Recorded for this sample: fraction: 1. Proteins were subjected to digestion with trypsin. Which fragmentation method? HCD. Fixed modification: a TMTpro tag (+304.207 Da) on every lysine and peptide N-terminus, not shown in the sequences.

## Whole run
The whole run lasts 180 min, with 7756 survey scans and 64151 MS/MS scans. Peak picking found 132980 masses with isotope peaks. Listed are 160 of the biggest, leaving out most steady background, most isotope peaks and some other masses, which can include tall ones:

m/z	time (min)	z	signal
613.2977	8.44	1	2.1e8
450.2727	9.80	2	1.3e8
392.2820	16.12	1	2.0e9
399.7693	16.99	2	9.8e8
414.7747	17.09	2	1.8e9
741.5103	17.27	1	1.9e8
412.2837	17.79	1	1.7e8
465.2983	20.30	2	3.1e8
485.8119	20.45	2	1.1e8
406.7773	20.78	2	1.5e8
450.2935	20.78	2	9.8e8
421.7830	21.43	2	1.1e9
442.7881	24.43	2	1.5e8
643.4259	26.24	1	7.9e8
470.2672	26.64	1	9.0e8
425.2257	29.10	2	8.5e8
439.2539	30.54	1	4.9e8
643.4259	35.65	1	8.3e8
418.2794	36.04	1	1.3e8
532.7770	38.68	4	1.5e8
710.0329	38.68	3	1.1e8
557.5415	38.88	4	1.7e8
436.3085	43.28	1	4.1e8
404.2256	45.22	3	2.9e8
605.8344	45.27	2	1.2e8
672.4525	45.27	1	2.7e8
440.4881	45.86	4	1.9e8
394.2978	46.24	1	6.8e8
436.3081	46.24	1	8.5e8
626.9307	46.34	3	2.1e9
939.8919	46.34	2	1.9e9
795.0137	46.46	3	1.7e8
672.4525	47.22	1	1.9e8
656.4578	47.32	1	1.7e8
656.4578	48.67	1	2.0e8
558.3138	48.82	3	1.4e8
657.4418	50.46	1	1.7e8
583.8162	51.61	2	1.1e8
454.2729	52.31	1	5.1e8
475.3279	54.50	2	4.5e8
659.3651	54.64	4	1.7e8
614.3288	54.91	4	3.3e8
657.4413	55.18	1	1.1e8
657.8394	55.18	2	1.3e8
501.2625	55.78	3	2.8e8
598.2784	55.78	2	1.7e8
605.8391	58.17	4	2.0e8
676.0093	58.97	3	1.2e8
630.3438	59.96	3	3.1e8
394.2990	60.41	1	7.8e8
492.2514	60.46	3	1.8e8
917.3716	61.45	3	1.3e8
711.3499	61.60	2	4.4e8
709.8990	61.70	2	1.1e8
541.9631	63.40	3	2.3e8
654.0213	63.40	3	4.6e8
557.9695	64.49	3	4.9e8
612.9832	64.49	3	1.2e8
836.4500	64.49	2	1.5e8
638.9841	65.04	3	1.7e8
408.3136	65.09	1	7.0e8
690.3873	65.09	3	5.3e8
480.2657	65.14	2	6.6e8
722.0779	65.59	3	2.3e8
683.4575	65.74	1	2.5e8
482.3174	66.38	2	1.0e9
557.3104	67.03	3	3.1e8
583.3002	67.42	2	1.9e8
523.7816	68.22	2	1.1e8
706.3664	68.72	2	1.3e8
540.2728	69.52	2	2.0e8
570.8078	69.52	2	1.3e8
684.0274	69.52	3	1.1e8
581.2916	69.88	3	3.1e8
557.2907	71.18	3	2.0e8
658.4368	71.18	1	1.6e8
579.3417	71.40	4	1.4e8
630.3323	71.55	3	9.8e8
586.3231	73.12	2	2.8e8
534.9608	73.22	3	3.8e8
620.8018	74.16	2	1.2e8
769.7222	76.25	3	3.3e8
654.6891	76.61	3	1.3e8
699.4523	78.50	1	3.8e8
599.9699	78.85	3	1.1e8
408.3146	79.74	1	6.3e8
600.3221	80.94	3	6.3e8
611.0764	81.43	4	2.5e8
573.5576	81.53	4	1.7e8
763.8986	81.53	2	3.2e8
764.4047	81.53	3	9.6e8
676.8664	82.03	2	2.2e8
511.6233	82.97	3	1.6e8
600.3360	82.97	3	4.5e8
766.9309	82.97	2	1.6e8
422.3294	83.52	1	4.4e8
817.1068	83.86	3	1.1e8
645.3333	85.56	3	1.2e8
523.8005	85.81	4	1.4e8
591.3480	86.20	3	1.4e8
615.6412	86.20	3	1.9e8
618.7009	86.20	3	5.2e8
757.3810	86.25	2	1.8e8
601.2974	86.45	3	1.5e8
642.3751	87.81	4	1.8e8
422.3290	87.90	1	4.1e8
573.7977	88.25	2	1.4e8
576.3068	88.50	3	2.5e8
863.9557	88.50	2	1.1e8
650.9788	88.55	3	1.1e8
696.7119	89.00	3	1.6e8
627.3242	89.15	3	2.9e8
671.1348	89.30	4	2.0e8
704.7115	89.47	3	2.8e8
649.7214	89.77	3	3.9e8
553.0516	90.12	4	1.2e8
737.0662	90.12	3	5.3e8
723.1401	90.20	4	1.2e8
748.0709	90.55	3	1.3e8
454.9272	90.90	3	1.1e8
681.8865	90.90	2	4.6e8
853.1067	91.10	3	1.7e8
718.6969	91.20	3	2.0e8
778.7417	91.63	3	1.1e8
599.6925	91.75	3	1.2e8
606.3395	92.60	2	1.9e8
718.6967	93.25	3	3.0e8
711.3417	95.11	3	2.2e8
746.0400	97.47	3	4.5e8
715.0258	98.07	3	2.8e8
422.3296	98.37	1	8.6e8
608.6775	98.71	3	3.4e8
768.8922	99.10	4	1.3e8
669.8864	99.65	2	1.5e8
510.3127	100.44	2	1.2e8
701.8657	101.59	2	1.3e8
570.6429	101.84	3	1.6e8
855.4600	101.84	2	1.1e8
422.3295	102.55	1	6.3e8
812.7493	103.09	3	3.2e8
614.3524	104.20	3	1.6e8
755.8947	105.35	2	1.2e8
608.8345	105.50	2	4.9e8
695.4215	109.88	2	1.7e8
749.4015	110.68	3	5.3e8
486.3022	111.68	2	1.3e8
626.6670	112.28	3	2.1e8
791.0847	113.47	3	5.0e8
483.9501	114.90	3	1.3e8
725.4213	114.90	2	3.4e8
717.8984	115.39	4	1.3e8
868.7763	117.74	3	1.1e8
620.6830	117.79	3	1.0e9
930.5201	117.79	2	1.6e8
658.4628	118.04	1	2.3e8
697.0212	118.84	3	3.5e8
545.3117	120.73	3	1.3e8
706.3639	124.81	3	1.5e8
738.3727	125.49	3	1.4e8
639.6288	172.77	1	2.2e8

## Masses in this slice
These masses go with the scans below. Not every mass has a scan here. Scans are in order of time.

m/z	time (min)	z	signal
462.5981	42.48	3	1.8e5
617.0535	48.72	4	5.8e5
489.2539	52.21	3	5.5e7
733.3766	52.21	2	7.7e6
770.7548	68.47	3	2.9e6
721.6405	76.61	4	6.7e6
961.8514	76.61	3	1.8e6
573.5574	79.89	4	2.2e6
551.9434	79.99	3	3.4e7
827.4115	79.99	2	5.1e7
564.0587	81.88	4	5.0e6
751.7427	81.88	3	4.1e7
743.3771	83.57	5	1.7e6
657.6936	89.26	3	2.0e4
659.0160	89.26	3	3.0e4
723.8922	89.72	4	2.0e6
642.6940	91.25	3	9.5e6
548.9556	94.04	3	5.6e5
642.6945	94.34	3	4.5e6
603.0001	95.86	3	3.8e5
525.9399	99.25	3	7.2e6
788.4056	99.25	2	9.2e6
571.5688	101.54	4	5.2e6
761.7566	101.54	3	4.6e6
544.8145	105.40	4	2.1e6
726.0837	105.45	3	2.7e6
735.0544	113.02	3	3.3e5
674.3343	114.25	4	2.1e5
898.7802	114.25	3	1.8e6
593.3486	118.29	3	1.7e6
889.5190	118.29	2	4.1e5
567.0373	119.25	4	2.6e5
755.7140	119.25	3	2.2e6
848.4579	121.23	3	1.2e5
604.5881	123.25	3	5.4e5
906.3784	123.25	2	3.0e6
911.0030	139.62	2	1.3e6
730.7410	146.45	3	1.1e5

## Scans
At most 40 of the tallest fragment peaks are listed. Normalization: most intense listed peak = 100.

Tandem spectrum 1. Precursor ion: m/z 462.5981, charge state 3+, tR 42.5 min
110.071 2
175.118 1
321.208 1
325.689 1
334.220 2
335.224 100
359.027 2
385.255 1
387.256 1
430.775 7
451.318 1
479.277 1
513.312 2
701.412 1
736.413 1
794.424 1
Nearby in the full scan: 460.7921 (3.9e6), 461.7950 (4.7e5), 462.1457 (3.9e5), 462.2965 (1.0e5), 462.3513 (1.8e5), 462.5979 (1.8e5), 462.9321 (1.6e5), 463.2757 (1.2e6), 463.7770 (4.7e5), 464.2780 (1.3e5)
Shortlist:
1. SSLGSHQLPR	high
Annotated peaks:
imm. H 110.071
y1 175.118
y5++ 325.689
y3 385.255
b2 479.277
y4 513.312
b5 736.413
y7 794.424

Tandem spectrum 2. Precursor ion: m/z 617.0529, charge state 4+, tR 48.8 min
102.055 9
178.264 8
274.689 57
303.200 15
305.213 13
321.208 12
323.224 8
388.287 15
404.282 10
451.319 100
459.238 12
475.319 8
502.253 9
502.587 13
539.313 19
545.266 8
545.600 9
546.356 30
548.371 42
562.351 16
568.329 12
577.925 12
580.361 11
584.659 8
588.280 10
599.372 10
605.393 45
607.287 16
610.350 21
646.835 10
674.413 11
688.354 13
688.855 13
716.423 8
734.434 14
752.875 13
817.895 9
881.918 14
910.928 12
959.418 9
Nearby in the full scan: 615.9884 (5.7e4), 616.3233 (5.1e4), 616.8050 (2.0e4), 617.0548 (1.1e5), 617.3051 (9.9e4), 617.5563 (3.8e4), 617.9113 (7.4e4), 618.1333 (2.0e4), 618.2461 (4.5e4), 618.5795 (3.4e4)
Shortlist:
1. SFATSSHRNT[Phospho]EEEGPK	low
2. SFATS[Phospho]SHRNTEEEGPK	very low
3. SFATSS[Phospho]HRNTEEEGPK	very low
4. SFAT[Phospho]SSHRNTEEEGPK	very low
Too few site-determining ions to place the modification firmly.
Annotated peaks (top candidate):
imm. E 102.055
y2++ 274.689
y3++ 303.200
intact tag 305.213
y1 451.319
b2 539.313
y2 548.371
b12+++ 577.925
y3 605.393
b3 610.350
b9++ 646.835
b10-H3PO4++ 688.354
b10-H3PO4++ isotope 688.855
y4-H2O 716.423
y4 734.434
b11-H3PO4++ 752.875
b13-H3PO4++ 881.918
b14++ 959.418

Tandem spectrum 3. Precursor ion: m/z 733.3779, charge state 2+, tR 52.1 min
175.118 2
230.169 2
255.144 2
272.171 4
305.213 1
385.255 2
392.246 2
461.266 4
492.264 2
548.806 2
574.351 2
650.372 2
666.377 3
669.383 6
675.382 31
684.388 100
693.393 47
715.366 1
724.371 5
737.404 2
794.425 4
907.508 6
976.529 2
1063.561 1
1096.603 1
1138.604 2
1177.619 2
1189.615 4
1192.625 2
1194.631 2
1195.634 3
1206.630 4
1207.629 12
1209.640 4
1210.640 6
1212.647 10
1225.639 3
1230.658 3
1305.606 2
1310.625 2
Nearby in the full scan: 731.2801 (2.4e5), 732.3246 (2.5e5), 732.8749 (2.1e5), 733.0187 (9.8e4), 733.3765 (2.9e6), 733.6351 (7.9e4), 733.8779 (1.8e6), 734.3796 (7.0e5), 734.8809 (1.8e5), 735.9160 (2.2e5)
Relative to scan 1, this peptide measures about 79.97 Da heavier. The peaks in common include scan 1's y1, y3 and y7.
Shortlist:
1. SS[Phospho]LGSHQLPR	high
Annotated peaks:
y1 175.118
y2-NH3 255.144
y2 272.171
intact tag 305.213
y3 385.255
b1 392.246
b2-H3PO4 461.266
b7-H3PO4++ 492.264
b8-H3PO4++ 548.806
b3-H3PO4 574.351
y5 650.372
precursor-H3PO4++ 684.388
precursor-H2O++ 724.371
y6 737.404
y7 794.425
y8 907.508
y9-H3PO4 976.529
b8-H3PO4 1096.603

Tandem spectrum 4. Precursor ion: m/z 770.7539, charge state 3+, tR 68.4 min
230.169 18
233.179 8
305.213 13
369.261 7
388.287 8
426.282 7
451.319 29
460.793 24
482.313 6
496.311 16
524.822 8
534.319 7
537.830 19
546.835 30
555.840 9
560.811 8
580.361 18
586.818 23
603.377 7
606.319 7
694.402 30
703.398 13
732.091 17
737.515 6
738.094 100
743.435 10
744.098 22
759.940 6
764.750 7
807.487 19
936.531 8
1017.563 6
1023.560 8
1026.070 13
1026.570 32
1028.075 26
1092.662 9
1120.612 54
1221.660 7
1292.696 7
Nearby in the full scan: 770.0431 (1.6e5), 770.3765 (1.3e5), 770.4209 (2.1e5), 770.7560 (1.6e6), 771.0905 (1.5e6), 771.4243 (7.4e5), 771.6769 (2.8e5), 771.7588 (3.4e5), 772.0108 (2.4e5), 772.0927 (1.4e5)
Shortlist:
1. KNS[Phospho]ATPSELNEK	very high
Annotated peaks:
intact tag 305.213
b1++ 369.261
b2++ 426.282
y1 451.319
b3-H3PO4++ 460.793
b4-H3PO4++ 496.311
b5-H3PO4++ 546.835
y7++ 560.811
y2 580.361
b5-H2O++ 586.818
y3 694.402
b8-H3PO4++ 703.398
b1 737.515
precursor-H3PO4+++ 738.094
b9-H3PO4++ 759.940
precursor-H2O+++ 764.750
y4 807.487
y5 936.531
y6 1023.560
b5-H3PO4 1092.662
y7 1120.612
y8 1221.660
y9 1292.696

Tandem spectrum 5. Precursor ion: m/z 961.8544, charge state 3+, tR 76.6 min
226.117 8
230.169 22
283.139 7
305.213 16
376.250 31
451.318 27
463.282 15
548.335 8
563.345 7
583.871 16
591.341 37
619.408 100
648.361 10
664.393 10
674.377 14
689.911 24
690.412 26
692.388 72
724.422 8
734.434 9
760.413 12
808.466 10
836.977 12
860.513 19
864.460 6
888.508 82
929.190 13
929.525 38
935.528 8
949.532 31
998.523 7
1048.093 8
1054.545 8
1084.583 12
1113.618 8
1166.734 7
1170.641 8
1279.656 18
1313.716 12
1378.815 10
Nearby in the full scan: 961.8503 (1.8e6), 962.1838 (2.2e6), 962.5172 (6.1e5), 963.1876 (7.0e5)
Shortlist:
1. ASQTPVPQGPAS[Phospho]PDKDPAK	very high
Annotated peaks:
internal-PQ 226.117
internal-PQG 283.139
intact tag 305.213
b1 376.250
y1 451.318
b2 463.282
internal-DK 548.335
a3 563.345
y5++ 583.871
b3 591.341
y3 619.408
a4 664.393
b4-H2O 674.377
y7++ 689.911
y7++ isotope 690.412
b4 692.388
y8-H3PO4++ 724.422
y4 734.434
internal-PDKD 760.413
y10-H3PO4++ 808.466
y11-H3PO4++ 836.977
a6 860.513
b6 888.508
precursor-H3PO4+++ 929.190
precursor-H3PO4+++ isotope 929.525
y13-H3PO4++ 949.532
y13++ 998.523
b8 1113.618
y5 1166.734
b9 1170.641
y7 1378.815

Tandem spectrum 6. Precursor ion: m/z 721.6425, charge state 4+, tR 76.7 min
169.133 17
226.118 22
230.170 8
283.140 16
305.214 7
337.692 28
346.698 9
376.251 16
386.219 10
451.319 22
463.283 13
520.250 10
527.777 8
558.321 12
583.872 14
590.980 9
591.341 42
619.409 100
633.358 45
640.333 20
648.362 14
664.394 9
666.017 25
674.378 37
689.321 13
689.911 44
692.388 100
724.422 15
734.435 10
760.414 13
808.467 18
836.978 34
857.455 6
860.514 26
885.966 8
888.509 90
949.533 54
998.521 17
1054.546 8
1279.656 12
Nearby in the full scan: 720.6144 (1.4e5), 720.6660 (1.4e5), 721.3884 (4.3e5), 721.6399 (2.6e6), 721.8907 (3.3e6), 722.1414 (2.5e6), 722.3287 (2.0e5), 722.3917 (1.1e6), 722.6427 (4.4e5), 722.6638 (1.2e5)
The same neutral mass as scan 5, in a different charge state and at about the same time. Shared peaks include that scan's b4, b6, y1, y3, y4, y5++, y7++ and y13++.
Shortlist:
1. ASQTPVPQGPAS[Phospho]PDKDPAK	very high
Annotated peaks:
internal-PQ 226.118
internal-PQG 283.140
intact tag 305.214
b1 376.251
y1 451.319
b2 463.283
y5++ 583.872
y11+++ 590.980
b3 591.341
y3 619.409
a4 664.394
y13+++ 666.017
b4-H2O 674.378
y7++ 689.911
b4 692.388
y8-H3PO4++ 724.422
y4 734.435
internal-PDKD 760.414
y10-H3PO4++ 808.467
y11-H3PO4++ 836.978
y10++ 857.455
a6 860.514
y11++ 885.966
b6 888.509
y13-H3PO4++ 949.533
y13++ 998.521

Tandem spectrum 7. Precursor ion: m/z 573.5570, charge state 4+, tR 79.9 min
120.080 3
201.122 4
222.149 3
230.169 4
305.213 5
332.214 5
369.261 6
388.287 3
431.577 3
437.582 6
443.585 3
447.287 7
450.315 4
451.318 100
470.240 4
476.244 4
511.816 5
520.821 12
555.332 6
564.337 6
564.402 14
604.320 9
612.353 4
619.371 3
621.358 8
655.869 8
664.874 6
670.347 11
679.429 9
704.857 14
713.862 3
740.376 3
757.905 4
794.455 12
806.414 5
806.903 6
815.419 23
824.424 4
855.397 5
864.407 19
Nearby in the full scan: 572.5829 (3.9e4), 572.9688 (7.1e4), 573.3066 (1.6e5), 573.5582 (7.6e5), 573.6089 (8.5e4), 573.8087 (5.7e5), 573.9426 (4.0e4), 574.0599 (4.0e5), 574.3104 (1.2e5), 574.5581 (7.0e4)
Shortlist:
1. KSS[Phospho]FSNSADDIK	moderate
2. KS[Phospho]SFSNSADDIK	very low
Too few site-determining ions to place the modification firmly.
Annotated peaks (top candidate):
imm. F 120.080
intact tag 305.213
b1++ 369.261
b3-H3PO4++ 447.287
y1 451.318
b4-H3PO4++ 520.821
b5-H3PO4++ 564.337
y2 564.402
b5-H2O++ 604.320
b6-H3PO4++ 621.358
b7-H3PO4++ 664.874
b6++ 670.347
y3 679.429
b7-H2O++ 704.857
b7++ 713.862
b8-H2O++ 740.376
b9-H3PO4++ 757.905
y4 794.455
b10-H3PO4++ 815.419
b10-H2O++ 855.397
b10++ 864.407

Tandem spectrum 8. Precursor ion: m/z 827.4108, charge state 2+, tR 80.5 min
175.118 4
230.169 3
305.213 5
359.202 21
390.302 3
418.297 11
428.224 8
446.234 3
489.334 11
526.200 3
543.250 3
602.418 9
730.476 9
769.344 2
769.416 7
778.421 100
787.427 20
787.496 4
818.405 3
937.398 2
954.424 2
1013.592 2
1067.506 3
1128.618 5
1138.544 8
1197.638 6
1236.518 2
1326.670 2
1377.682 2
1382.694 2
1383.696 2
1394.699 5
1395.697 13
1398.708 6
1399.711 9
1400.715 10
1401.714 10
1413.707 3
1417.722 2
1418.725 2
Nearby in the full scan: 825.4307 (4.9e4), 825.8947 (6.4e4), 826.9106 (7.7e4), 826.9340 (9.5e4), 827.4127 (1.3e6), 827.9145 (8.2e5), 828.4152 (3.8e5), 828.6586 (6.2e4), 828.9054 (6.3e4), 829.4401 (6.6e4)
Shortlist:
1. LAIQGPEDS[Phospho]PSR	very high
Annotated peaks:
y1 175.118
intact tag 305.213
y3 359.202
a1 390.302
b1 418.297
y4-H3PO4 428.224
b2 489.334
y4 526.200
y5-H3PO4 543.250
b3 602.418
b4 730.476
y7-H3PO4 769.344
precursor-H3PO4++ 778.421
b5 787.496
precursor-H2O++ 818.405
y9-H3PO4 954.424
b7 1013.592
y10-H3PO4 1067.506
b8 1128.618
y11-H3PO4 1138.544
b9-H3PO4 1197.638
y11 1236.518

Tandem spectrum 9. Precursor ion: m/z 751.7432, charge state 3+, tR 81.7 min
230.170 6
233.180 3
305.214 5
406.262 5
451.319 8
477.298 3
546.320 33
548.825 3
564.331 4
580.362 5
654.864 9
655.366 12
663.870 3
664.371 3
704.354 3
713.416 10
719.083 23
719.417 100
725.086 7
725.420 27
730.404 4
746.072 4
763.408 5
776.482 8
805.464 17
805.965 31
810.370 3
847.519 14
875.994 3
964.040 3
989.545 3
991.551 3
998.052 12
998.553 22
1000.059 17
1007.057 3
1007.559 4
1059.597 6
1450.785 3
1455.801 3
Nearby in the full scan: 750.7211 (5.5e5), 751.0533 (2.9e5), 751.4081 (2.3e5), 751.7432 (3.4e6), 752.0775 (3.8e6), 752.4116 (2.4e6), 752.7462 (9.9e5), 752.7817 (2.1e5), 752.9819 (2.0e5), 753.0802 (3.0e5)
Shortlist:
1. TAS[Phospho]PSPLRPDAPVEK	high
2. TASPS[Phospho]PLRPDAPVEK	very low
Too few site-determining ions to place the modification firmly.
Annotated peaks (top candidate):
intact tag 305.214
b1 406.262
y1 451.319
b2 477.298
b3-H3PO4 546.320
b8-H3PO4++ 548.825
y2 580.362
b10-H3PO4++ 654.864
b10-H3PO4++ isotope 655.366
y10++ 713.416
precursor-H3PO4+++ 719.083
b5-H3PO4 730.404
precursor-NH3+++ 746.072
y4 776.482
y12++ 805.464
y12++ isotope 805.965
b5-H2O 810.370
y5 847.519
y7 1059.597

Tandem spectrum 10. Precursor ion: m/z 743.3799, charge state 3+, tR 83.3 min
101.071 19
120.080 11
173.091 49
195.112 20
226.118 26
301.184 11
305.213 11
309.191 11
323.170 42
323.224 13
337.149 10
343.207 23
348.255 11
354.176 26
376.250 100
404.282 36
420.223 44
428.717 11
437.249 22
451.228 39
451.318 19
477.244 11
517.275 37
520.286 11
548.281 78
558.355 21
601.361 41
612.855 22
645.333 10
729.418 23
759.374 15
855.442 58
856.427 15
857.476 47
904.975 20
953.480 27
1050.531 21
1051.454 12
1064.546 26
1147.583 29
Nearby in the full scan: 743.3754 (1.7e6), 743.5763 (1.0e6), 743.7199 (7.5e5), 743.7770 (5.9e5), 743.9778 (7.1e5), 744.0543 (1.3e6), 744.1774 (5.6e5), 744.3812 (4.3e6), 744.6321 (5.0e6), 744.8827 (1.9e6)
Shortlist: not identified

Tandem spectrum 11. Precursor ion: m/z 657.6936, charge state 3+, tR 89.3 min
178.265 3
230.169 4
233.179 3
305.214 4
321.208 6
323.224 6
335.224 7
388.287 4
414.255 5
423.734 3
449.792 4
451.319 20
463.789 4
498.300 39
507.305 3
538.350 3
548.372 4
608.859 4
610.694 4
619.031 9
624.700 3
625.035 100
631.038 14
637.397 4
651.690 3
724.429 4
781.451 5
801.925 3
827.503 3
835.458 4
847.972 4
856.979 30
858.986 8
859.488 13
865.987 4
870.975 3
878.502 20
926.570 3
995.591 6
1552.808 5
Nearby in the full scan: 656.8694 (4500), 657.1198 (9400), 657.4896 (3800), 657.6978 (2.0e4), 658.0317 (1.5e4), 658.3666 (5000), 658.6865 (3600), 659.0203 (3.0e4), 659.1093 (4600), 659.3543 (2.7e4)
Shortlist:
1. RPTPAVS[Phospho]PGSWK	moderate
Annotated peaks:
intact tag 305.214
b3-H2O++ 321.208
b5++ 414.255
y1 451.319
b6++ 463.789
b7-H3PO4++ 498.300
precursor-H3PO4+++ 625.035
y2 637.397
precursor-H2O+++ 651.690
y3 724.429
y4 781.451
b5 827.503
y5 878.502
b6 926.570
b7-H3PO4 995.591

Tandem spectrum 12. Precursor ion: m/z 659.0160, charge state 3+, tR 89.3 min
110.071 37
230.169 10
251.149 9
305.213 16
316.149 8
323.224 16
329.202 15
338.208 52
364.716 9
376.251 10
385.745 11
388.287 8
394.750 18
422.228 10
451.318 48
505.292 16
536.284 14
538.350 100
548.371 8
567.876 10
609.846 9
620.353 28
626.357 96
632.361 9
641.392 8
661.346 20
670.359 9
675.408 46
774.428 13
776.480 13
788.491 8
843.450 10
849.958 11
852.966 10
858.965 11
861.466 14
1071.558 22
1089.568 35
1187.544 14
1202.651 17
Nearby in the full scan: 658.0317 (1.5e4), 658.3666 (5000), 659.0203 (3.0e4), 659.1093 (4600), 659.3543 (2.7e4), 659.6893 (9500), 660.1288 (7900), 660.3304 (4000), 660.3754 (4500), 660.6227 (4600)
Shortlist:
1. AESS[Phospho]LSLDIHSK	low
2. AES[Phospho]SLSLDIHSK	low
3. AESSLS[Phospho]LDIHSK	very low
Too few site-determining ions to place the modification firmly.
Annotated peaks (top candidate):
imm. H 110.071
internal-IH 251.149
intact tag 305.213
internal-SLD 316.149
y3-H2O++ 329.202
y3++ 338.208
b1 376.251
y4-H2O++ 385.745
y4++ 394.750
y1 451.318
b2 505.292
y2 538.350
precursor-H3PO4+++ 626.357
b4-H3PO4 661.346
b10-H3PO4++ 670.359
y3 675.408
b5-H3PO4 774.428
y4 788.491
b6-H3PO4 861.466
b8-H3PO4 1089.568
b8 1187.544
b9-H3PO4 1202.651

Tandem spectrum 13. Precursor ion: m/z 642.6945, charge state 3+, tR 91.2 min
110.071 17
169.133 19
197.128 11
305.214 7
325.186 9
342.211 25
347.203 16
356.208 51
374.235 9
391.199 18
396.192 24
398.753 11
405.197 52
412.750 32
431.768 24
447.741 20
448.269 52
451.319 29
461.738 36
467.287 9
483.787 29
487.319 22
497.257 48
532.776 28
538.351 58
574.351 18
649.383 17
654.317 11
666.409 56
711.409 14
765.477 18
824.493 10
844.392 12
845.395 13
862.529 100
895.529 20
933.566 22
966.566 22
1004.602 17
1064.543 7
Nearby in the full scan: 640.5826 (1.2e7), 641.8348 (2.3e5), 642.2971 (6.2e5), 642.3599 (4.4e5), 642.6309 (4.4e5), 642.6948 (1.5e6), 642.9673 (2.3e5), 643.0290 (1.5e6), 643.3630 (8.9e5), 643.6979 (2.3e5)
Shortlist:
1. S[Phospho]LSHLAAPVQSK	very high
Annotated peaks:
imm. H 110.071
internal-PV-CO 169.133
internal-PV 197.128
intact tag 305.214
internal-PVQ 325.186
b4-H3PO4++ 356.208
y4-H2O++ 374.235
b4-H2O++ 396.192
b4++ 405.197
b5-H3PO4++ 412.750
y5++ 431.768
b6-H3PO4++ 448.269
y1 451.319
b5++ 461.738
y6++ 467.287
b7-H3PO4++ 483.787
b2-H3PO4 487.319
b6++ 497.257
b7++ 532.776
y2 538.351
b3-H3PO4 574.351
y3-NH3 649.383
b3-H2O 654.317
y3 666.409
b4-H3PO4 711.409
y4 765.477
b5-H3PO4 824.493
y5 862.529
b6-H3PO4 895.529
y6 933.566
b7-H3PO4 966.566
y7 1004.602
b7 1064.543

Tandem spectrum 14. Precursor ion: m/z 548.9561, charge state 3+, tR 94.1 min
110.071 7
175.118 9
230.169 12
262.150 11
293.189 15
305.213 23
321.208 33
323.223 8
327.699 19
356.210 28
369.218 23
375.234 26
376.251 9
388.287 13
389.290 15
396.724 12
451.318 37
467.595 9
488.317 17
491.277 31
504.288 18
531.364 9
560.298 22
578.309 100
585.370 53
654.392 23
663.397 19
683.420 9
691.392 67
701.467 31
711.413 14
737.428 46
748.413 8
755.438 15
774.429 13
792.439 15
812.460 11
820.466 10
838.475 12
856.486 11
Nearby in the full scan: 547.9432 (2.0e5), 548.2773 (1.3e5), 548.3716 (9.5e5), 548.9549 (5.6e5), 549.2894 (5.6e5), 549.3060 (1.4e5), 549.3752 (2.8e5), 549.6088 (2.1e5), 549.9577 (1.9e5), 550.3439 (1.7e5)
Shortlist:
1. ADSLTTS[Phospho]PILSR	very high
Annotated peaks:
y1 175.118
y2 262.150
y5++ 293.189
intact tag 305.213
y6-H3PO4++ 327.699
y3 375.234
b1 376.251
y4 488.317
b2 491.277
b3-H2O 560.298
b3 578.309
y5 585.370
y6-H3PO4 654.392
a4 663.397
b4 691.392
y7-H3PO4 755.438
b5-H2O 774.429
b5 792.439
y8-H3PO4 856.486

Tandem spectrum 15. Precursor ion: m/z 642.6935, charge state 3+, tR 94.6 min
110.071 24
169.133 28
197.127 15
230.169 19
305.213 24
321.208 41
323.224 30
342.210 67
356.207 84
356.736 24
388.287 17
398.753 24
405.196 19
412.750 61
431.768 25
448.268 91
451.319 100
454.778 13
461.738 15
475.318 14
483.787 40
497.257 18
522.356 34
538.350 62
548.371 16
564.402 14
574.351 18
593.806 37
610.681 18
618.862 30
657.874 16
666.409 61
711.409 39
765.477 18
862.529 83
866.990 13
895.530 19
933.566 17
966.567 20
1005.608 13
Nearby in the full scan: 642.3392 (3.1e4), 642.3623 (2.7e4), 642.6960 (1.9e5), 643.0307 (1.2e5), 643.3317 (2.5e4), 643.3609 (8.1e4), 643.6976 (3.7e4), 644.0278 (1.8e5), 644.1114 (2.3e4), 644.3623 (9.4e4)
The same precursor as scan 13, but 3 min later. A modification may sit on another residue here, which would move the fragments between the two sites. Recurring here: that scan's b6++, y1, y2, y3, y4, y5, y5++ and y6.
Shortlist:
1. SLS[Phospho]HLAAPVQSK	low
2. S[Phospho]LSHLAAPVQSK	low
Too few site-determining ions to place the modification firmly.
Annotated peaks (top candidate):
imm. H 110.071
internal-PV-CO 169.133
internal-PV 197.127
intact tag 305.213
b4-H3PO4++ 356.207
b4++ 405.196
b5-H3PO4++ 412.750
y5++ 431.768
b6-H3PO4++ 448.268
y1 451.319
b5++ 461.738
b7-H3PO4++ 483.787
b6++ 497.257
y2 538.350
b3-H3PO4 574.351
y3 666.409
b4-H3PO4 711.409
y4 765.477
y5 862.529
b6-H3PO4 895.530
y6 933.566
b7-H3PO4 966.567

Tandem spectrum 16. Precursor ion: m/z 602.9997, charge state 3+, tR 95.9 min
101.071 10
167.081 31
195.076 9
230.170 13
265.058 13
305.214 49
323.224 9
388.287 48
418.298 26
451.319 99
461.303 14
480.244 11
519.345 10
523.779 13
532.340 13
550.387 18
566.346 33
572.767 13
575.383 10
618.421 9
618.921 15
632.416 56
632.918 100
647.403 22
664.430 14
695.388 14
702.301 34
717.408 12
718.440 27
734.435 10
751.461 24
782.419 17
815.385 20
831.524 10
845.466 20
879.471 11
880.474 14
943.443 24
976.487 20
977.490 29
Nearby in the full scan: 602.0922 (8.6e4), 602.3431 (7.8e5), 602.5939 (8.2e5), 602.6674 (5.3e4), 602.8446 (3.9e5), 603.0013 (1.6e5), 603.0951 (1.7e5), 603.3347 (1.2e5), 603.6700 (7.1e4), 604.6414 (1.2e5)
Shortlist:
1. ST[Phospho]ELQISNVK	low
2. S[Phospho]TELQISNVK	low
Too few site-determining ions to place the modification firmly.
Annotated peaks (top candidate):
imm. Q 101.071
intact tag 305.214
y1 451.319
y2 550.387
y3-NH3 647.403
y3 664.430
b3 702.301
b4-H3PO4 717.408
y4-NH3 734.435
y4 751.461
b4 815.385
b5-H3PO4 845.466
b5 943.443

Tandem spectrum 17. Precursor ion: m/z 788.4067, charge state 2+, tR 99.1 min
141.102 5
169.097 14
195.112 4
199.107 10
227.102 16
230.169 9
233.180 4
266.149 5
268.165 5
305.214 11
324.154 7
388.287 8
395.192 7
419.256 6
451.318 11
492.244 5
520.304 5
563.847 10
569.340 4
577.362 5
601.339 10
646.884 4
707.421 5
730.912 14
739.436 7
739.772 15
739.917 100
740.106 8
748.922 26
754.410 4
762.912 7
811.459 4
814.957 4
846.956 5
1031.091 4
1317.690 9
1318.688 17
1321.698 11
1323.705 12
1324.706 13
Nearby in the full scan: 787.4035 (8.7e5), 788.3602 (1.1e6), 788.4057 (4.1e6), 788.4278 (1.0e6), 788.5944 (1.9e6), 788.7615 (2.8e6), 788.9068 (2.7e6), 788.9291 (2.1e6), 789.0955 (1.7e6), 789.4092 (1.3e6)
Shortlist:
1. NTFSFGS[Phospho]K	high
Annotated peaks:
intact tag 305.214
b1 419.256
y1 451.318
b2 520.304
y3-H3PO4 577.362
b4 754.410
y5-H3PO4 811.459

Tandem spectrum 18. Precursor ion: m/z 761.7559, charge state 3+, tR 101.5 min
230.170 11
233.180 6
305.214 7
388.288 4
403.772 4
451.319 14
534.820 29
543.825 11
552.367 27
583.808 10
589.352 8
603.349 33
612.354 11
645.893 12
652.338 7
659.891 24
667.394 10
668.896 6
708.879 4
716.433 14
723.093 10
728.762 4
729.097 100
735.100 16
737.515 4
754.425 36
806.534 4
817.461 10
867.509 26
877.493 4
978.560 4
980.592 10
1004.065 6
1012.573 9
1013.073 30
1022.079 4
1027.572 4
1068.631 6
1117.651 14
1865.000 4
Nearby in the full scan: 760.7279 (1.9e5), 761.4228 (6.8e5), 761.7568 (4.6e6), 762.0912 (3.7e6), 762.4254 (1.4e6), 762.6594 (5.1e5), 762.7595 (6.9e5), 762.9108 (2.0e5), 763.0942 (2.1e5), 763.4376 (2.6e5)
Shortlist:
1. KS[Phospho]FDHLISDTK	very high
Annotated peaks:
intact tag 305.214
b2-H3PO4++ 403.772
y1 451.319
b4-H3PO4++ 534.820
y2 552.367
b4++ 583.808
b5-H3PO4++ 603.349
b5++ 652.338
b6-H3PO4++ 659.891
y3 667.394
b6++ 708.879
b7-H3PO4++ 716.433
precursor-H3PO4+++ 729.097
b1 737.515
y4 754.425
b2-H3PO4 806.534
b9-H3PO4++ 817.461
y5 867.509
y6 980.592
b4-H3PO4 1068.631
y7 1117.651

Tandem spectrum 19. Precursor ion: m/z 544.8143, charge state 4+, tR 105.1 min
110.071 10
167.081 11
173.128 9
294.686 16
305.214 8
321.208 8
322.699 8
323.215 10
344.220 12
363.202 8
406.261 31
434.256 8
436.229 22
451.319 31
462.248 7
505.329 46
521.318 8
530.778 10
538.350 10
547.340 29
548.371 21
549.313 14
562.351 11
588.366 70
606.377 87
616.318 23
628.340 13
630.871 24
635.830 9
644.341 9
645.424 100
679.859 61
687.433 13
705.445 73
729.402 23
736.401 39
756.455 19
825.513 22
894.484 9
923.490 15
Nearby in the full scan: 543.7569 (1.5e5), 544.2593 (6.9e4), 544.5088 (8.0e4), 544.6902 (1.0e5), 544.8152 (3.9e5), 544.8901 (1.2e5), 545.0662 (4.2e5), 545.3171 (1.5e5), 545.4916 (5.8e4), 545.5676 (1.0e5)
Shortlist:
1. TVTVLAQVHPT[Phospho]PPK	very high
Annotated peaks:
imm. H 110.071
intact tag 305.214
y3++ 323.215
b1 406.261
internal-AQVH 436.229
y1 451.319
y5++ 462.248
b2 505.329
y6++ 530.778
y2 548.371
b3-H2O 588.366
b3 606.377
y9-H3PO4++ 630.871
y8-NH3++ 635.830
y8++ 644.341
y3 645.424
y9++ 679.859
b4-H2O 687.433
b4 705.445
y10++ 736.401
y5-H3PO4 825.513
y5 923.490

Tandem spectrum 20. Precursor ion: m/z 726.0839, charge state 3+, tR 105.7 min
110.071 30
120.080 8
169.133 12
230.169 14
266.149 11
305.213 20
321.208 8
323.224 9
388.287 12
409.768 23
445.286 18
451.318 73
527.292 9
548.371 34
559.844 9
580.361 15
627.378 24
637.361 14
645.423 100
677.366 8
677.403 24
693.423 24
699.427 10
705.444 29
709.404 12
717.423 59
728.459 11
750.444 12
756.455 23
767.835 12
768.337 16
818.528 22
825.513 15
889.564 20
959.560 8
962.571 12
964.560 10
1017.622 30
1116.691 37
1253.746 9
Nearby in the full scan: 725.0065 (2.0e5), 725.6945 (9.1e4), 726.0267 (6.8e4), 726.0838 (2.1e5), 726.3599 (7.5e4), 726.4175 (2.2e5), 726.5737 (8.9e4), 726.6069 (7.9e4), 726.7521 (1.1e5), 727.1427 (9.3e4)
The same neutral mass as scan 19, at another charge. The peaks in common include scan 19's b4, y1, y2 and y3.
Shortlist:
1. TVTVLAQVHPT[Phospho]PPK	very high
Annotated peaks:
imm. H 110.071
intact tag 305.213
y1 451.318
y2 548.371
b9++ 627.378
y3 645.423
precursor-H3PO4+++ 693.423
b4 705.444
b11-H3PO4++ 717.423
y4-H3PO4 728.459
b5 818.528
y5-H3PO4 825.513
b6 889.564
y6-H3PO4 962.571
b7 1017.622
b8 1116.691
b9 1253.746

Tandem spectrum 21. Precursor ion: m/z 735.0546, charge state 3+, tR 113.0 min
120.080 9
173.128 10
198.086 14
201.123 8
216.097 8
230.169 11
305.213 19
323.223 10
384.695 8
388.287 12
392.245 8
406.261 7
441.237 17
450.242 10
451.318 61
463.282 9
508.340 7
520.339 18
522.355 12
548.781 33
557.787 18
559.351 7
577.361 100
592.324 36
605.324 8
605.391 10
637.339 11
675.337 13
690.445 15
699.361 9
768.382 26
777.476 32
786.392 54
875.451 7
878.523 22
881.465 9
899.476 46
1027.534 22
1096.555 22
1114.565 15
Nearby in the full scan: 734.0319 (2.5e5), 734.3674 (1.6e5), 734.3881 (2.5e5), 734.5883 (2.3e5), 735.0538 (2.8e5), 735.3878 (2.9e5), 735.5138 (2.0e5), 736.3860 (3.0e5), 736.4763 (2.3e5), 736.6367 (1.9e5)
Shortlist:
1. SYSGSIQSLTSIGS[Phospho]K	very high
Annotated peaks:
internal-SI-CO 173.128
internal-QS-H2O 198.086
internal-SI 201.123
internal-QS 216.097
intact tag 305.213
b1 392.245
y1 451.318
y2-H3PO4 520.339
y3-H3PO4 577.361
y3 675.337
y4-H3PO4 690.445
b4 699.361
b5-H2O 768.382
y5-H3PO4 777.476
b5 786.392
y5 875.451
y6-H3PO4 878.523
b6-H2O 881.465
b6 899.476
b7 1027.534
b8-H2O 1096.555
b8 1114.565

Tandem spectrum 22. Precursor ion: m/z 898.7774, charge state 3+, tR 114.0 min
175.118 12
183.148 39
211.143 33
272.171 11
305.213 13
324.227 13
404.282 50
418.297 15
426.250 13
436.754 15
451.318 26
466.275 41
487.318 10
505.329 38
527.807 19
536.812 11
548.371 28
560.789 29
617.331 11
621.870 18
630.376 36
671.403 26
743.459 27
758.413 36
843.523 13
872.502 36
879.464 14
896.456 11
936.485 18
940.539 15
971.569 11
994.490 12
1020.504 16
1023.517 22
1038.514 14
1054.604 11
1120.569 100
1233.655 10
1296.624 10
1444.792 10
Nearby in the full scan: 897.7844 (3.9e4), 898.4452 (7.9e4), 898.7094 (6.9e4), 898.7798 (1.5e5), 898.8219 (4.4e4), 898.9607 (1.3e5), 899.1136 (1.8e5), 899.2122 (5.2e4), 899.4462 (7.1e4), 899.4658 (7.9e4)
Shortlist:
1. VPEIEVTVEGPNNSS[Phospho]PQTSAVR	moderate
2. VPEIEVTVEGPNNS[Phospho]SPQTSAVR	very low
Too few site-determining ions to place the modification firmly.
Annotated peaks (top candidate):
y1 175.118
intact tag 305.213
b1 404.282
b3 630.376
b4 743.459
y7 758.413
b5 872.502
b6 971.569
b7-H2O 1054.604
y13-H3PO4 1296.624

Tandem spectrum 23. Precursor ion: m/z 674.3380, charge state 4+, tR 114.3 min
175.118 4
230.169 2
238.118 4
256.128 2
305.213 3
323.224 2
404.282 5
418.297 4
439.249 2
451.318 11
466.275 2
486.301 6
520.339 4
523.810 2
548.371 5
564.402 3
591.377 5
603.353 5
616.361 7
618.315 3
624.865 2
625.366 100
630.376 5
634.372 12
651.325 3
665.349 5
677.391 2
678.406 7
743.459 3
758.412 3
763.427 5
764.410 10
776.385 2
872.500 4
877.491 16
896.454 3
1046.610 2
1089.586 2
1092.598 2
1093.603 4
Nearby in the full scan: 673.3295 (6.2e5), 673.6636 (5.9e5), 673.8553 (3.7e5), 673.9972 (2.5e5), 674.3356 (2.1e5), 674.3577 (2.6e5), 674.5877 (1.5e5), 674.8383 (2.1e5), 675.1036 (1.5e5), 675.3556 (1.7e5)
Shortlist:
1. VPEIEVTVEGPNNSS[Phospho]PQTSAVR	moderate
2. VPEIEVTVEGPNNS[Phospho]SPQTSAVR	very low
Too few site-determining ions to place the modification firmly.
Annotated peaks (top candidate):
y1 175.118
intact tag 305.213
b1 404.282
b3 630.376
b4 743.459
y7 758.412
b5 872.500

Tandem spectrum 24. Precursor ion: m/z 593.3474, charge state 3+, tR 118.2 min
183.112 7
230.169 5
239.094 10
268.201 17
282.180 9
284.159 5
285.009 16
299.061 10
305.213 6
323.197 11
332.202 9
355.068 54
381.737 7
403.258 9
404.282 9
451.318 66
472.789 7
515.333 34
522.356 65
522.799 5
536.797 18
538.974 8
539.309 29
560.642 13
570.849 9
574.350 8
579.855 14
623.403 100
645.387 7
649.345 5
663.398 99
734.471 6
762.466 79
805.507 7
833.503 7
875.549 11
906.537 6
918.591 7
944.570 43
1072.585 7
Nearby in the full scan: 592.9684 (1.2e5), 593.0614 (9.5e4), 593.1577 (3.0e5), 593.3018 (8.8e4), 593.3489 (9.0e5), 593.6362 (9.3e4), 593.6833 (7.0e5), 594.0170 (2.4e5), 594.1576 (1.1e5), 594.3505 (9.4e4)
Shortlist:
1. VSTAVLS[Phospho]ITAK	very high
Annotated peaks:
intact tag 305.213
y5-H3PO4++ 403.258
b1 404.282
y1 451.318
y2 522.356
b3-H2O 574.350
y3 623.403
b4-H2O 645.387
b4 663.398
a5 734.471
b5 762.466
y5-H3PO4 805.507
b6 875.549
y6-H3PO4 918.591
b7-H3PO4 944.570

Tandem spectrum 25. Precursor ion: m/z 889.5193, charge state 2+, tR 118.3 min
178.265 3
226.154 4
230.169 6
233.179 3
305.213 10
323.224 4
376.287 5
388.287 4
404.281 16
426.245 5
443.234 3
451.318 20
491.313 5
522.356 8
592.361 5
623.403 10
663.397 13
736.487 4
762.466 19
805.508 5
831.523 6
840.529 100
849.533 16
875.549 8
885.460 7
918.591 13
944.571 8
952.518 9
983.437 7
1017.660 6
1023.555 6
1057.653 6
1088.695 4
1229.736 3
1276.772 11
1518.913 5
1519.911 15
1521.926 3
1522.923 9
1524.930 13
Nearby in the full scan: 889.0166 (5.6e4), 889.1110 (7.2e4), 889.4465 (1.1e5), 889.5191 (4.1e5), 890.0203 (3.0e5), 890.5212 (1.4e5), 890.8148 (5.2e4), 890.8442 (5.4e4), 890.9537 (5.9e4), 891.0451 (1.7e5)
Same neutral mass as scan 24, in a different charge state and at about the same time. The peaks in common include that scan's b1, b4, b5, b6, y1, y2 and y3.
Shortlist:
1. VSTAVLS[Phospho]ITAK	very high
Annotated peaks:
intact tag 305.213
a1 376.287
b1 404.281
y1 451.318
b2 491.313
y2 522.356
b3 592.361
y3 623.403
b4 663.397
y4 736.487
b5 762.466
y5-H3PO4 805.508
precursor-H3PO4++ 840.529
b6 875.549
y6-H3PO4 918.591
b7-H3PO4 944.571
y7-H3PO4 1017.660
b8-H3PO4 1057.653
y8-H3PO4 1088.695
b10-H3PO4 1229.736
y10-H3PO4 1276.772

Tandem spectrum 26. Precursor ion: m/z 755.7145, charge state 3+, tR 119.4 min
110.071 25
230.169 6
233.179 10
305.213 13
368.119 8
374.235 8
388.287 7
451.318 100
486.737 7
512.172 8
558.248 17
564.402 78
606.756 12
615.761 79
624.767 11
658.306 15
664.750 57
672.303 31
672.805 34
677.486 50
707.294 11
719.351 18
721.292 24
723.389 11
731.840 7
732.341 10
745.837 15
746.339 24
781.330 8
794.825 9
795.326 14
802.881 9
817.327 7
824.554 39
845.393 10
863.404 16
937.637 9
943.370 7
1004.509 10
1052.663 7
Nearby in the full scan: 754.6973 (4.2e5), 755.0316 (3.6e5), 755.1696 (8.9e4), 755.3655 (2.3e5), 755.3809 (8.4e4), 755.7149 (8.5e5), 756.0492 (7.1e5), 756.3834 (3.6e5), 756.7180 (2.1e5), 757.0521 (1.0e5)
Shortlist:
1. S[Phospho]TEDGSHDDLFLIK	high
Annotated peaks:
imm. H 110.071
intact tag 305.213
internal-HDD 368.119
y1 451.318
b8-H3PO4++ 558.248
y2 564.402
b9-H3PO4++ 615.761
b9++ 664.750
b10-H3PO4++ 672.303
b10-H3PO4++ isotope 672.805
y3 677.486
b4-H3PO4 719.351
b10++ 721.292
b11-H3PO4++ 745.837
b11-H3PO4++ isotope 746.339
b11++ 794.825
b11++ isotope 795.326
b4 817.327
y4 824.554
b6-H3PO4 863.404
y5 937.637
b6-H2O 943.370
y6 1052.663

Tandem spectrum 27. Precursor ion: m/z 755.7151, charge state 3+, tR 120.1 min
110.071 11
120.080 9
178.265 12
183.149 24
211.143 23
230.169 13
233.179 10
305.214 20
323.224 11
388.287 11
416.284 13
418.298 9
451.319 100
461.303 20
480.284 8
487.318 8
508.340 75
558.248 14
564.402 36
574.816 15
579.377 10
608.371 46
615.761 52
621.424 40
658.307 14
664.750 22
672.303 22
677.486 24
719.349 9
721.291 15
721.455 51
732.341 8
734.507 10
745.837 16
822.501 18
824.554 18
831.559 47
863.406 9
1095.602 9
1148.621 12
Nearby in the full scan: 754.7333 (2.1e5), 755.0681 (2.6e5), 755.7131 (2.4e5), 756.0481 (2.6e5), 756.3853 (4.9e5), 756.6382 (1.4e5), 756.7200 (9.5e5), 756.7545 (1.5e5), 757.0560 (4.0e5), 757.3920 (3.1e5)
Same precursor as scan 26. The peaks in common include that scan's b9++, b10++, y1, y2, y3 and y4.
Shortlist:
1. S[Phospho]TEDGSHDDLFLIK	moderate
2. ST[Phospho]EDGSHDDLFLIK	very low
3. STEDGS[Phospho]HDDLFLIK	very low
Too few site-determining ions to place the modification firmly.
Annotated peaks (top candidate):
imm. H 110.071
imm. F 120.080
intact tag 305.214
y1 451.319
b8-H3PO4++ 558.248
y2 564.402
b9-H3PO4++ 615.761
b9++ 664.750
b10-H3PO4++ 672.303
y3 677.486
b4-H3PO4 719.349
b10++ 721.291
b11-H3PO4++ 745.837
y4 824.554
b6-H3PO4 863.406

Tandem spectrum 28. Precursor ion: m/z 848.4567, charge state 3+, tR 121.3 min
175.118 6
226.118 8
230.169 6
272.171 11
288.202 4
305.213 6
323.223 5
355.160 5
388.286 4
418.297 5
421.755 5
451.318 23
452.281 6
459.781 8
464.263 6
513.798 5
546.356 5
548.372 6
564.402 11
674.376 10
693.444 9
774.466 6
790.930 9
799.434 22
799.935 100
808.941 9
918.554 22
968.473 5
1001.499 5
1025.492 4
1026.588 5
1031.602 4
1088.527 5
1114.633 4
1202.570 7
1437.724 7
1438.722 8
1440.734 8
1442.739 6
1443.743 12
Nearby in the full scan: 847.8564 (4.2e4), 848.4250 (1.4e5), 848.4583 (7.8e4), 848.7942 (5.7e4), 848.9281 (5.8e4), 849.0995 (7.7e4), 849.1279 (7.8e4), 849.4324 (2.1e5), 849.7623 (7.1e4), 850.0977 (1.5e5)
Shortlist:
1. NSVS[Phospho]PVGVTSEALPQELK	moderate
2. NS[Phospho]VSPVGVTSEALPQELK	very low
Too few site-determining ions to place the modification firmly.
Annotated peaks (top candidate):
intact tag 305.213
internal-PQE 355.160
y1 451.318
y5++ 459.781
y2 564.402
b4-H3PO4 674.376
y3 693.444
y5 918.554
b6 968.473
b7 1025.492
b8-H3PO4 1026.588

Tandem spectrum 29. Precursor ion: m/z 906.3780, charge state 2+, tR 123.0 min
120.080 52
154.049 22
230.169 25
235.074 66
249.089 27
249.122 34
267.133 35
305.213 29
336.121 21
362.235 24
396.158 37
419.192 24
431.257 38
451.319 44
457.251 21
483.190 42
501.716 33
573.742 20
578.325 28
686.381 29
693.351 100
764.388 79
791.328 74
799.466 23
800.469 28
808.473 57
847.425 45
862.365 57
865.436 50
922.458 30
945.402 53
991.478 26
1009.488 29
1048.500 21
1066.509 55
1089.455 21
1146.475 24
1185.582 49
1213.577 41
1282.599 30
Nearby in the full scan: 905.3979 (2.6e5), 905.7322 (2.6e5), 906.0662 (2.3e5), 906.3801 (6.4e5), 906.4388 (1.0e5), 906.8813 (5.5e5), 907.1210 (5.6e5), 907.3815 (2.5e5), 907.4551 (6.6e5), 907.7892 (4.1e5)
Shortlist:
1. GS[Phospho]FDATGSGFSM[Oxidation]TF	very high
Annotated peaks:
imm. F 120.080
internal-SM[Oxidation] 235.074
internal-M[Oxidation]T 249.089
y2-H2O 249.122
y2 267.133
intact tag 305.213
internal-SM[Oxidation]T 336.121
b1 362.235
y3-H2O 396.158
b2-H3PO4 431.257
y4-H2O 483.190
b3-H3PO4 578.325
b4-H3PO4 693.351
b5-H3PO4 764.388
b4 791.328
b5 862.365
b6-H3PO4 865.436
b7-H3PO4 922.458
b6-H2O 945.402
b8-H3PO4 1009.488
b9-H3PO4 1066.509
b8-H2O 1089.455
b9-H2O 1146.475
b10-H3PO4 1213.577

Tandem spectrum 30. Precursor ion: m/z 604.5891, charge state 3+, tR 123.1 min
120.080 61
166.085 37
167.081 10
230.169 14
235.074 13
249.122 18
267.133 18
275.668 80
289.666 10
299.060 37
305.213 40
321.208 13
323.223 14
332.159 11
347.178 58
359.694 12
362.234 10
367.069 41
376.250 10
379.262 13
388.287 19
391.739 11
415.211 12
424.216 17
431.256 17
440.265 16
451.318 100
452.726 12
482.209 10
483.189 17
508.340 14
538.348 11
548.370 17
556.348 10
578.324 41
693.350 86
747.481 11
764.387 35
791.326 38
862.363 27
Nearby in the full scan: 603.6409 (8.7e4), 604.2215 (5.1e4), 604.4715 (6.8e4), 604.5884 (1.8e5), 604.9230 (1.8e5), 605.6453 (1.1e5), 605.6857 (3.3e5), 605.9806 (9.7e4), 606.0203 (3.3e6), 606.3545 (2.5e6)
The same neutral mass as scan 29, at another charge and at about the same time. The peaks in common include scan 29's b1, b4, b5 and y2.
Shortlist:
1. GS[Phospho]FDATGSGFSM[Oxidation]TF	very high
Annotated peaks:
imm. F 120.080
y1 166.085
y2-H2O 249.122
y2 267.133
intact tag 305.213
b1 362.234
b2-H3PO4 431.256
y4-H2O 483.189
b3-H3PO4 578.324
b4-H3PO4 693.350
b5-H3PO4 764.387
b4 791.326
b5 862.363

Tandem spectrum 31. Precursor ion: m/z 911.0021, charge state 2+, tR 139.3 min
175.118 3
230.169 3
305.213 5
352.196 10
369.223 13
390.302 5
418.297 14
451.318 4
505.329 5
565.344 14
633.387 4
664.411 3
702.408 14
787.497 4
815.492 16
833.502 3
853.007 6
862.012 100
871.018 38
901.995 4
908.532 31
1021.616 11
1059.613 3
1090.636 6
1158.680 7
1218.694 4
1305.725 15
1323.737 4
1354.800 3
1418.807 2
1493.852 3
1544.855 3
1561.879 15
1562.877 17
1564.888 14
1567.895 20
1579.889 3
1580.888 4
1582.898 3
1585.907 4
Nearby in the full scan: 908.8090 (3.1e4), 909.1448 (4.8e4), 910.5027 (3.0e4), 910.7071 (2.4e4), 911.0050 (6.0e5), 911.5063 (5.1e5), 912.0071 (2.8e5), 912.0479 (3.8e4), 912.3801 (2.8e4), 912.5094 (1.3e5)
Shortlist: unknown

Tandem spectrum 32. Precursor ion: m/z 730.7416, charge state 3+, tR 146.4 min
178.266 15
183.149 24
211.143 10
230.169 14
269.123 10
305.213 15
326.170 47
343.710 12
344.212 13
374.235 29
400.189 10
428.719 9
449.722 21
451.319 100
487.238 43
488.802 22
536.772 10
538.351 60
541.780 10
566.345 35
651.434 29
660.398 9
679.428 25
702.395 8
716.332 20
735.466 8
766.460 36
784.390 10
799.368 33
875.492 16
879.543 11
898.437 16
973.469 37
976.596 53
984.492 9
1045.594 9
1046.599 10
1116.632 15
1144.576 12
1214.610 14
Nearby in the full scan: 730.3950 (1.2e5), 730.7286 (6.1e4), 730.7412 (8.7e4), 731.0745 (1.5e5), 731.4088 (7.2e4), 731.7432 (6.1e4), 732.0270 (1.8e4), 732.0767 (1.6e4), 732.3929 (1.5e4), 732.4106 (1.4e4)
Shortlist:
1. S[Phospho]PFTVGVAAPLDLSK	very high
Annotated peaks:
internal-PL-CO 183.149
internal-PL 211.143
intact tag 305.213
internal-PLD 326.170
y1 451.319
y6++ 488.802
y2 538.351
y3 651.434
b3 716.332
y4 766.460
b4-H2O 799.368
b6-H3PO4 875.492
y5 879.543
b5-H2O 898.437
b6 973.469
y6 976.596
b8-H3PO4 1045.594
b8-H3PO4 isotope 1046.599
b9-H3PO4 1116.632
b9 1214.610

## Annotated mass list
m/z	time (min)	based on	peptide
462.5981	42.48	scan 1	SSLGSHQLPR
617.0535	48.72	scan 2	SFATSSHRNT[Phospho]EEEGPK (site uncertain)
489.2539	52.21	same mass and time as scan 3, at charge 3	SS[Phospho]LGSHQLPR
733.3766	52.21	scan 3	SS[Phospho]LGSHQLPR
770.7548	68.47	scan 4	KNS[Phospho]ATPSELNEK
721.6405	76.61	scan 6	ASQTPVPQGPAS[Phospho]PDKDPAK
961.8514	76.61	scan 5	ASQTPVPQGPAS[Phospho]PDKDPAK
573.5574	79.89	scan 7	KSS[Phospho]FSNSADDIK (site uncertain)
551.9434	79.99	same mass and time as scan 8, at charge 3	LAIQGPEDS[Phospho]PSR
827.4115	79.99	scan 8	LAIQGPEDS[Phospho]PSR
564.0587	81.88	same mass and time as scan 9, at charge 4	TAS[Phospho]PSPLRPDAPVEK (site uncertain)
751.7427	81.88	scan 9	TAS[Phospho]PSPLRPDAPVEK (site uncertain)
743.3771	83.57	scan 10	no label
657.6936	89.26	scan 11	RPTPAVS[Phospho]PGSWK (uncertain)
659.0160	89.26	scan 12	AESS[Phospho]LSLDIHSK (site uncertain)
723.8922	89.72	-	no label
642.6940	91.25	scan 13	S[Phospho]LSHLAAPVQSK
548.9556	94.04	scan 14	ADSLTTS[Phospho]PILSR
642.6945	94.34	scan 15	SLS[Phospho]HLAAPVQSK (site uncertain)
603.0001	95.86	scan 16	ST[Phospho]ELQISNVK (site uncertain)
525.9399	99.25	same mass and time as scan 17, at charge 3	NTFSFGS[Phospho]K
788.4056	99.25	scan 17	NTFSFGS[Phospho]K
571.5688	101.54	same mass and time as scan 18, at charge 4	KS[Phospho]FDHLISDTK
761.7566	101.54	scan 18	KS[Phospho]FDHLISDTK
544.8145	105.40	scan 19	TVTVLAQVHPT[Phospho]PPK
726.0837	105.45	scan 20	TVTVLAQVHPT[Phospho]PPK
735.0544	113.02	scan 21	SYSGSIQSLTSIGS[Phospho]K
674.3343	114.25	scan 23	VPEIEVTVEGPNNSS[Phospho]PQTSAVR (uncertain)
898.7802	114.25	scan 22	VPEIEVTVEGPNNSS[Phospho]PQTSAVR (site uncertain)
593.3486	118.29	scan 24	VSTAVLS[Phospho]ITAK
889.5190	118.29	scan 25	VSTAVLS[Phospho]ITAK
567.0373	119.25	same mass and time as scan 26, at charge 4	S[Phospho]TEDGSHDDLFLIK
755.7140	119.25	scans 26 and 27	S[Phospho]TEDGSHDDLFLIK
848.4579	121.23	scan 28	NSVS[Phospho]PVGVTSEALPQELK (site uncertain)
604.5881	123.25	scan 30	GS[Phospho]FDATGSGFSM[Oxidation]TF
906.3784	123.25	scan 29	GS[Phospho]FDATGSGFSM[Oxidation]TF
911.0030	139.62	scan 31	no label
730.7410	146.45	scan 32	S[Phospho]PFTVGVAAPLDLSK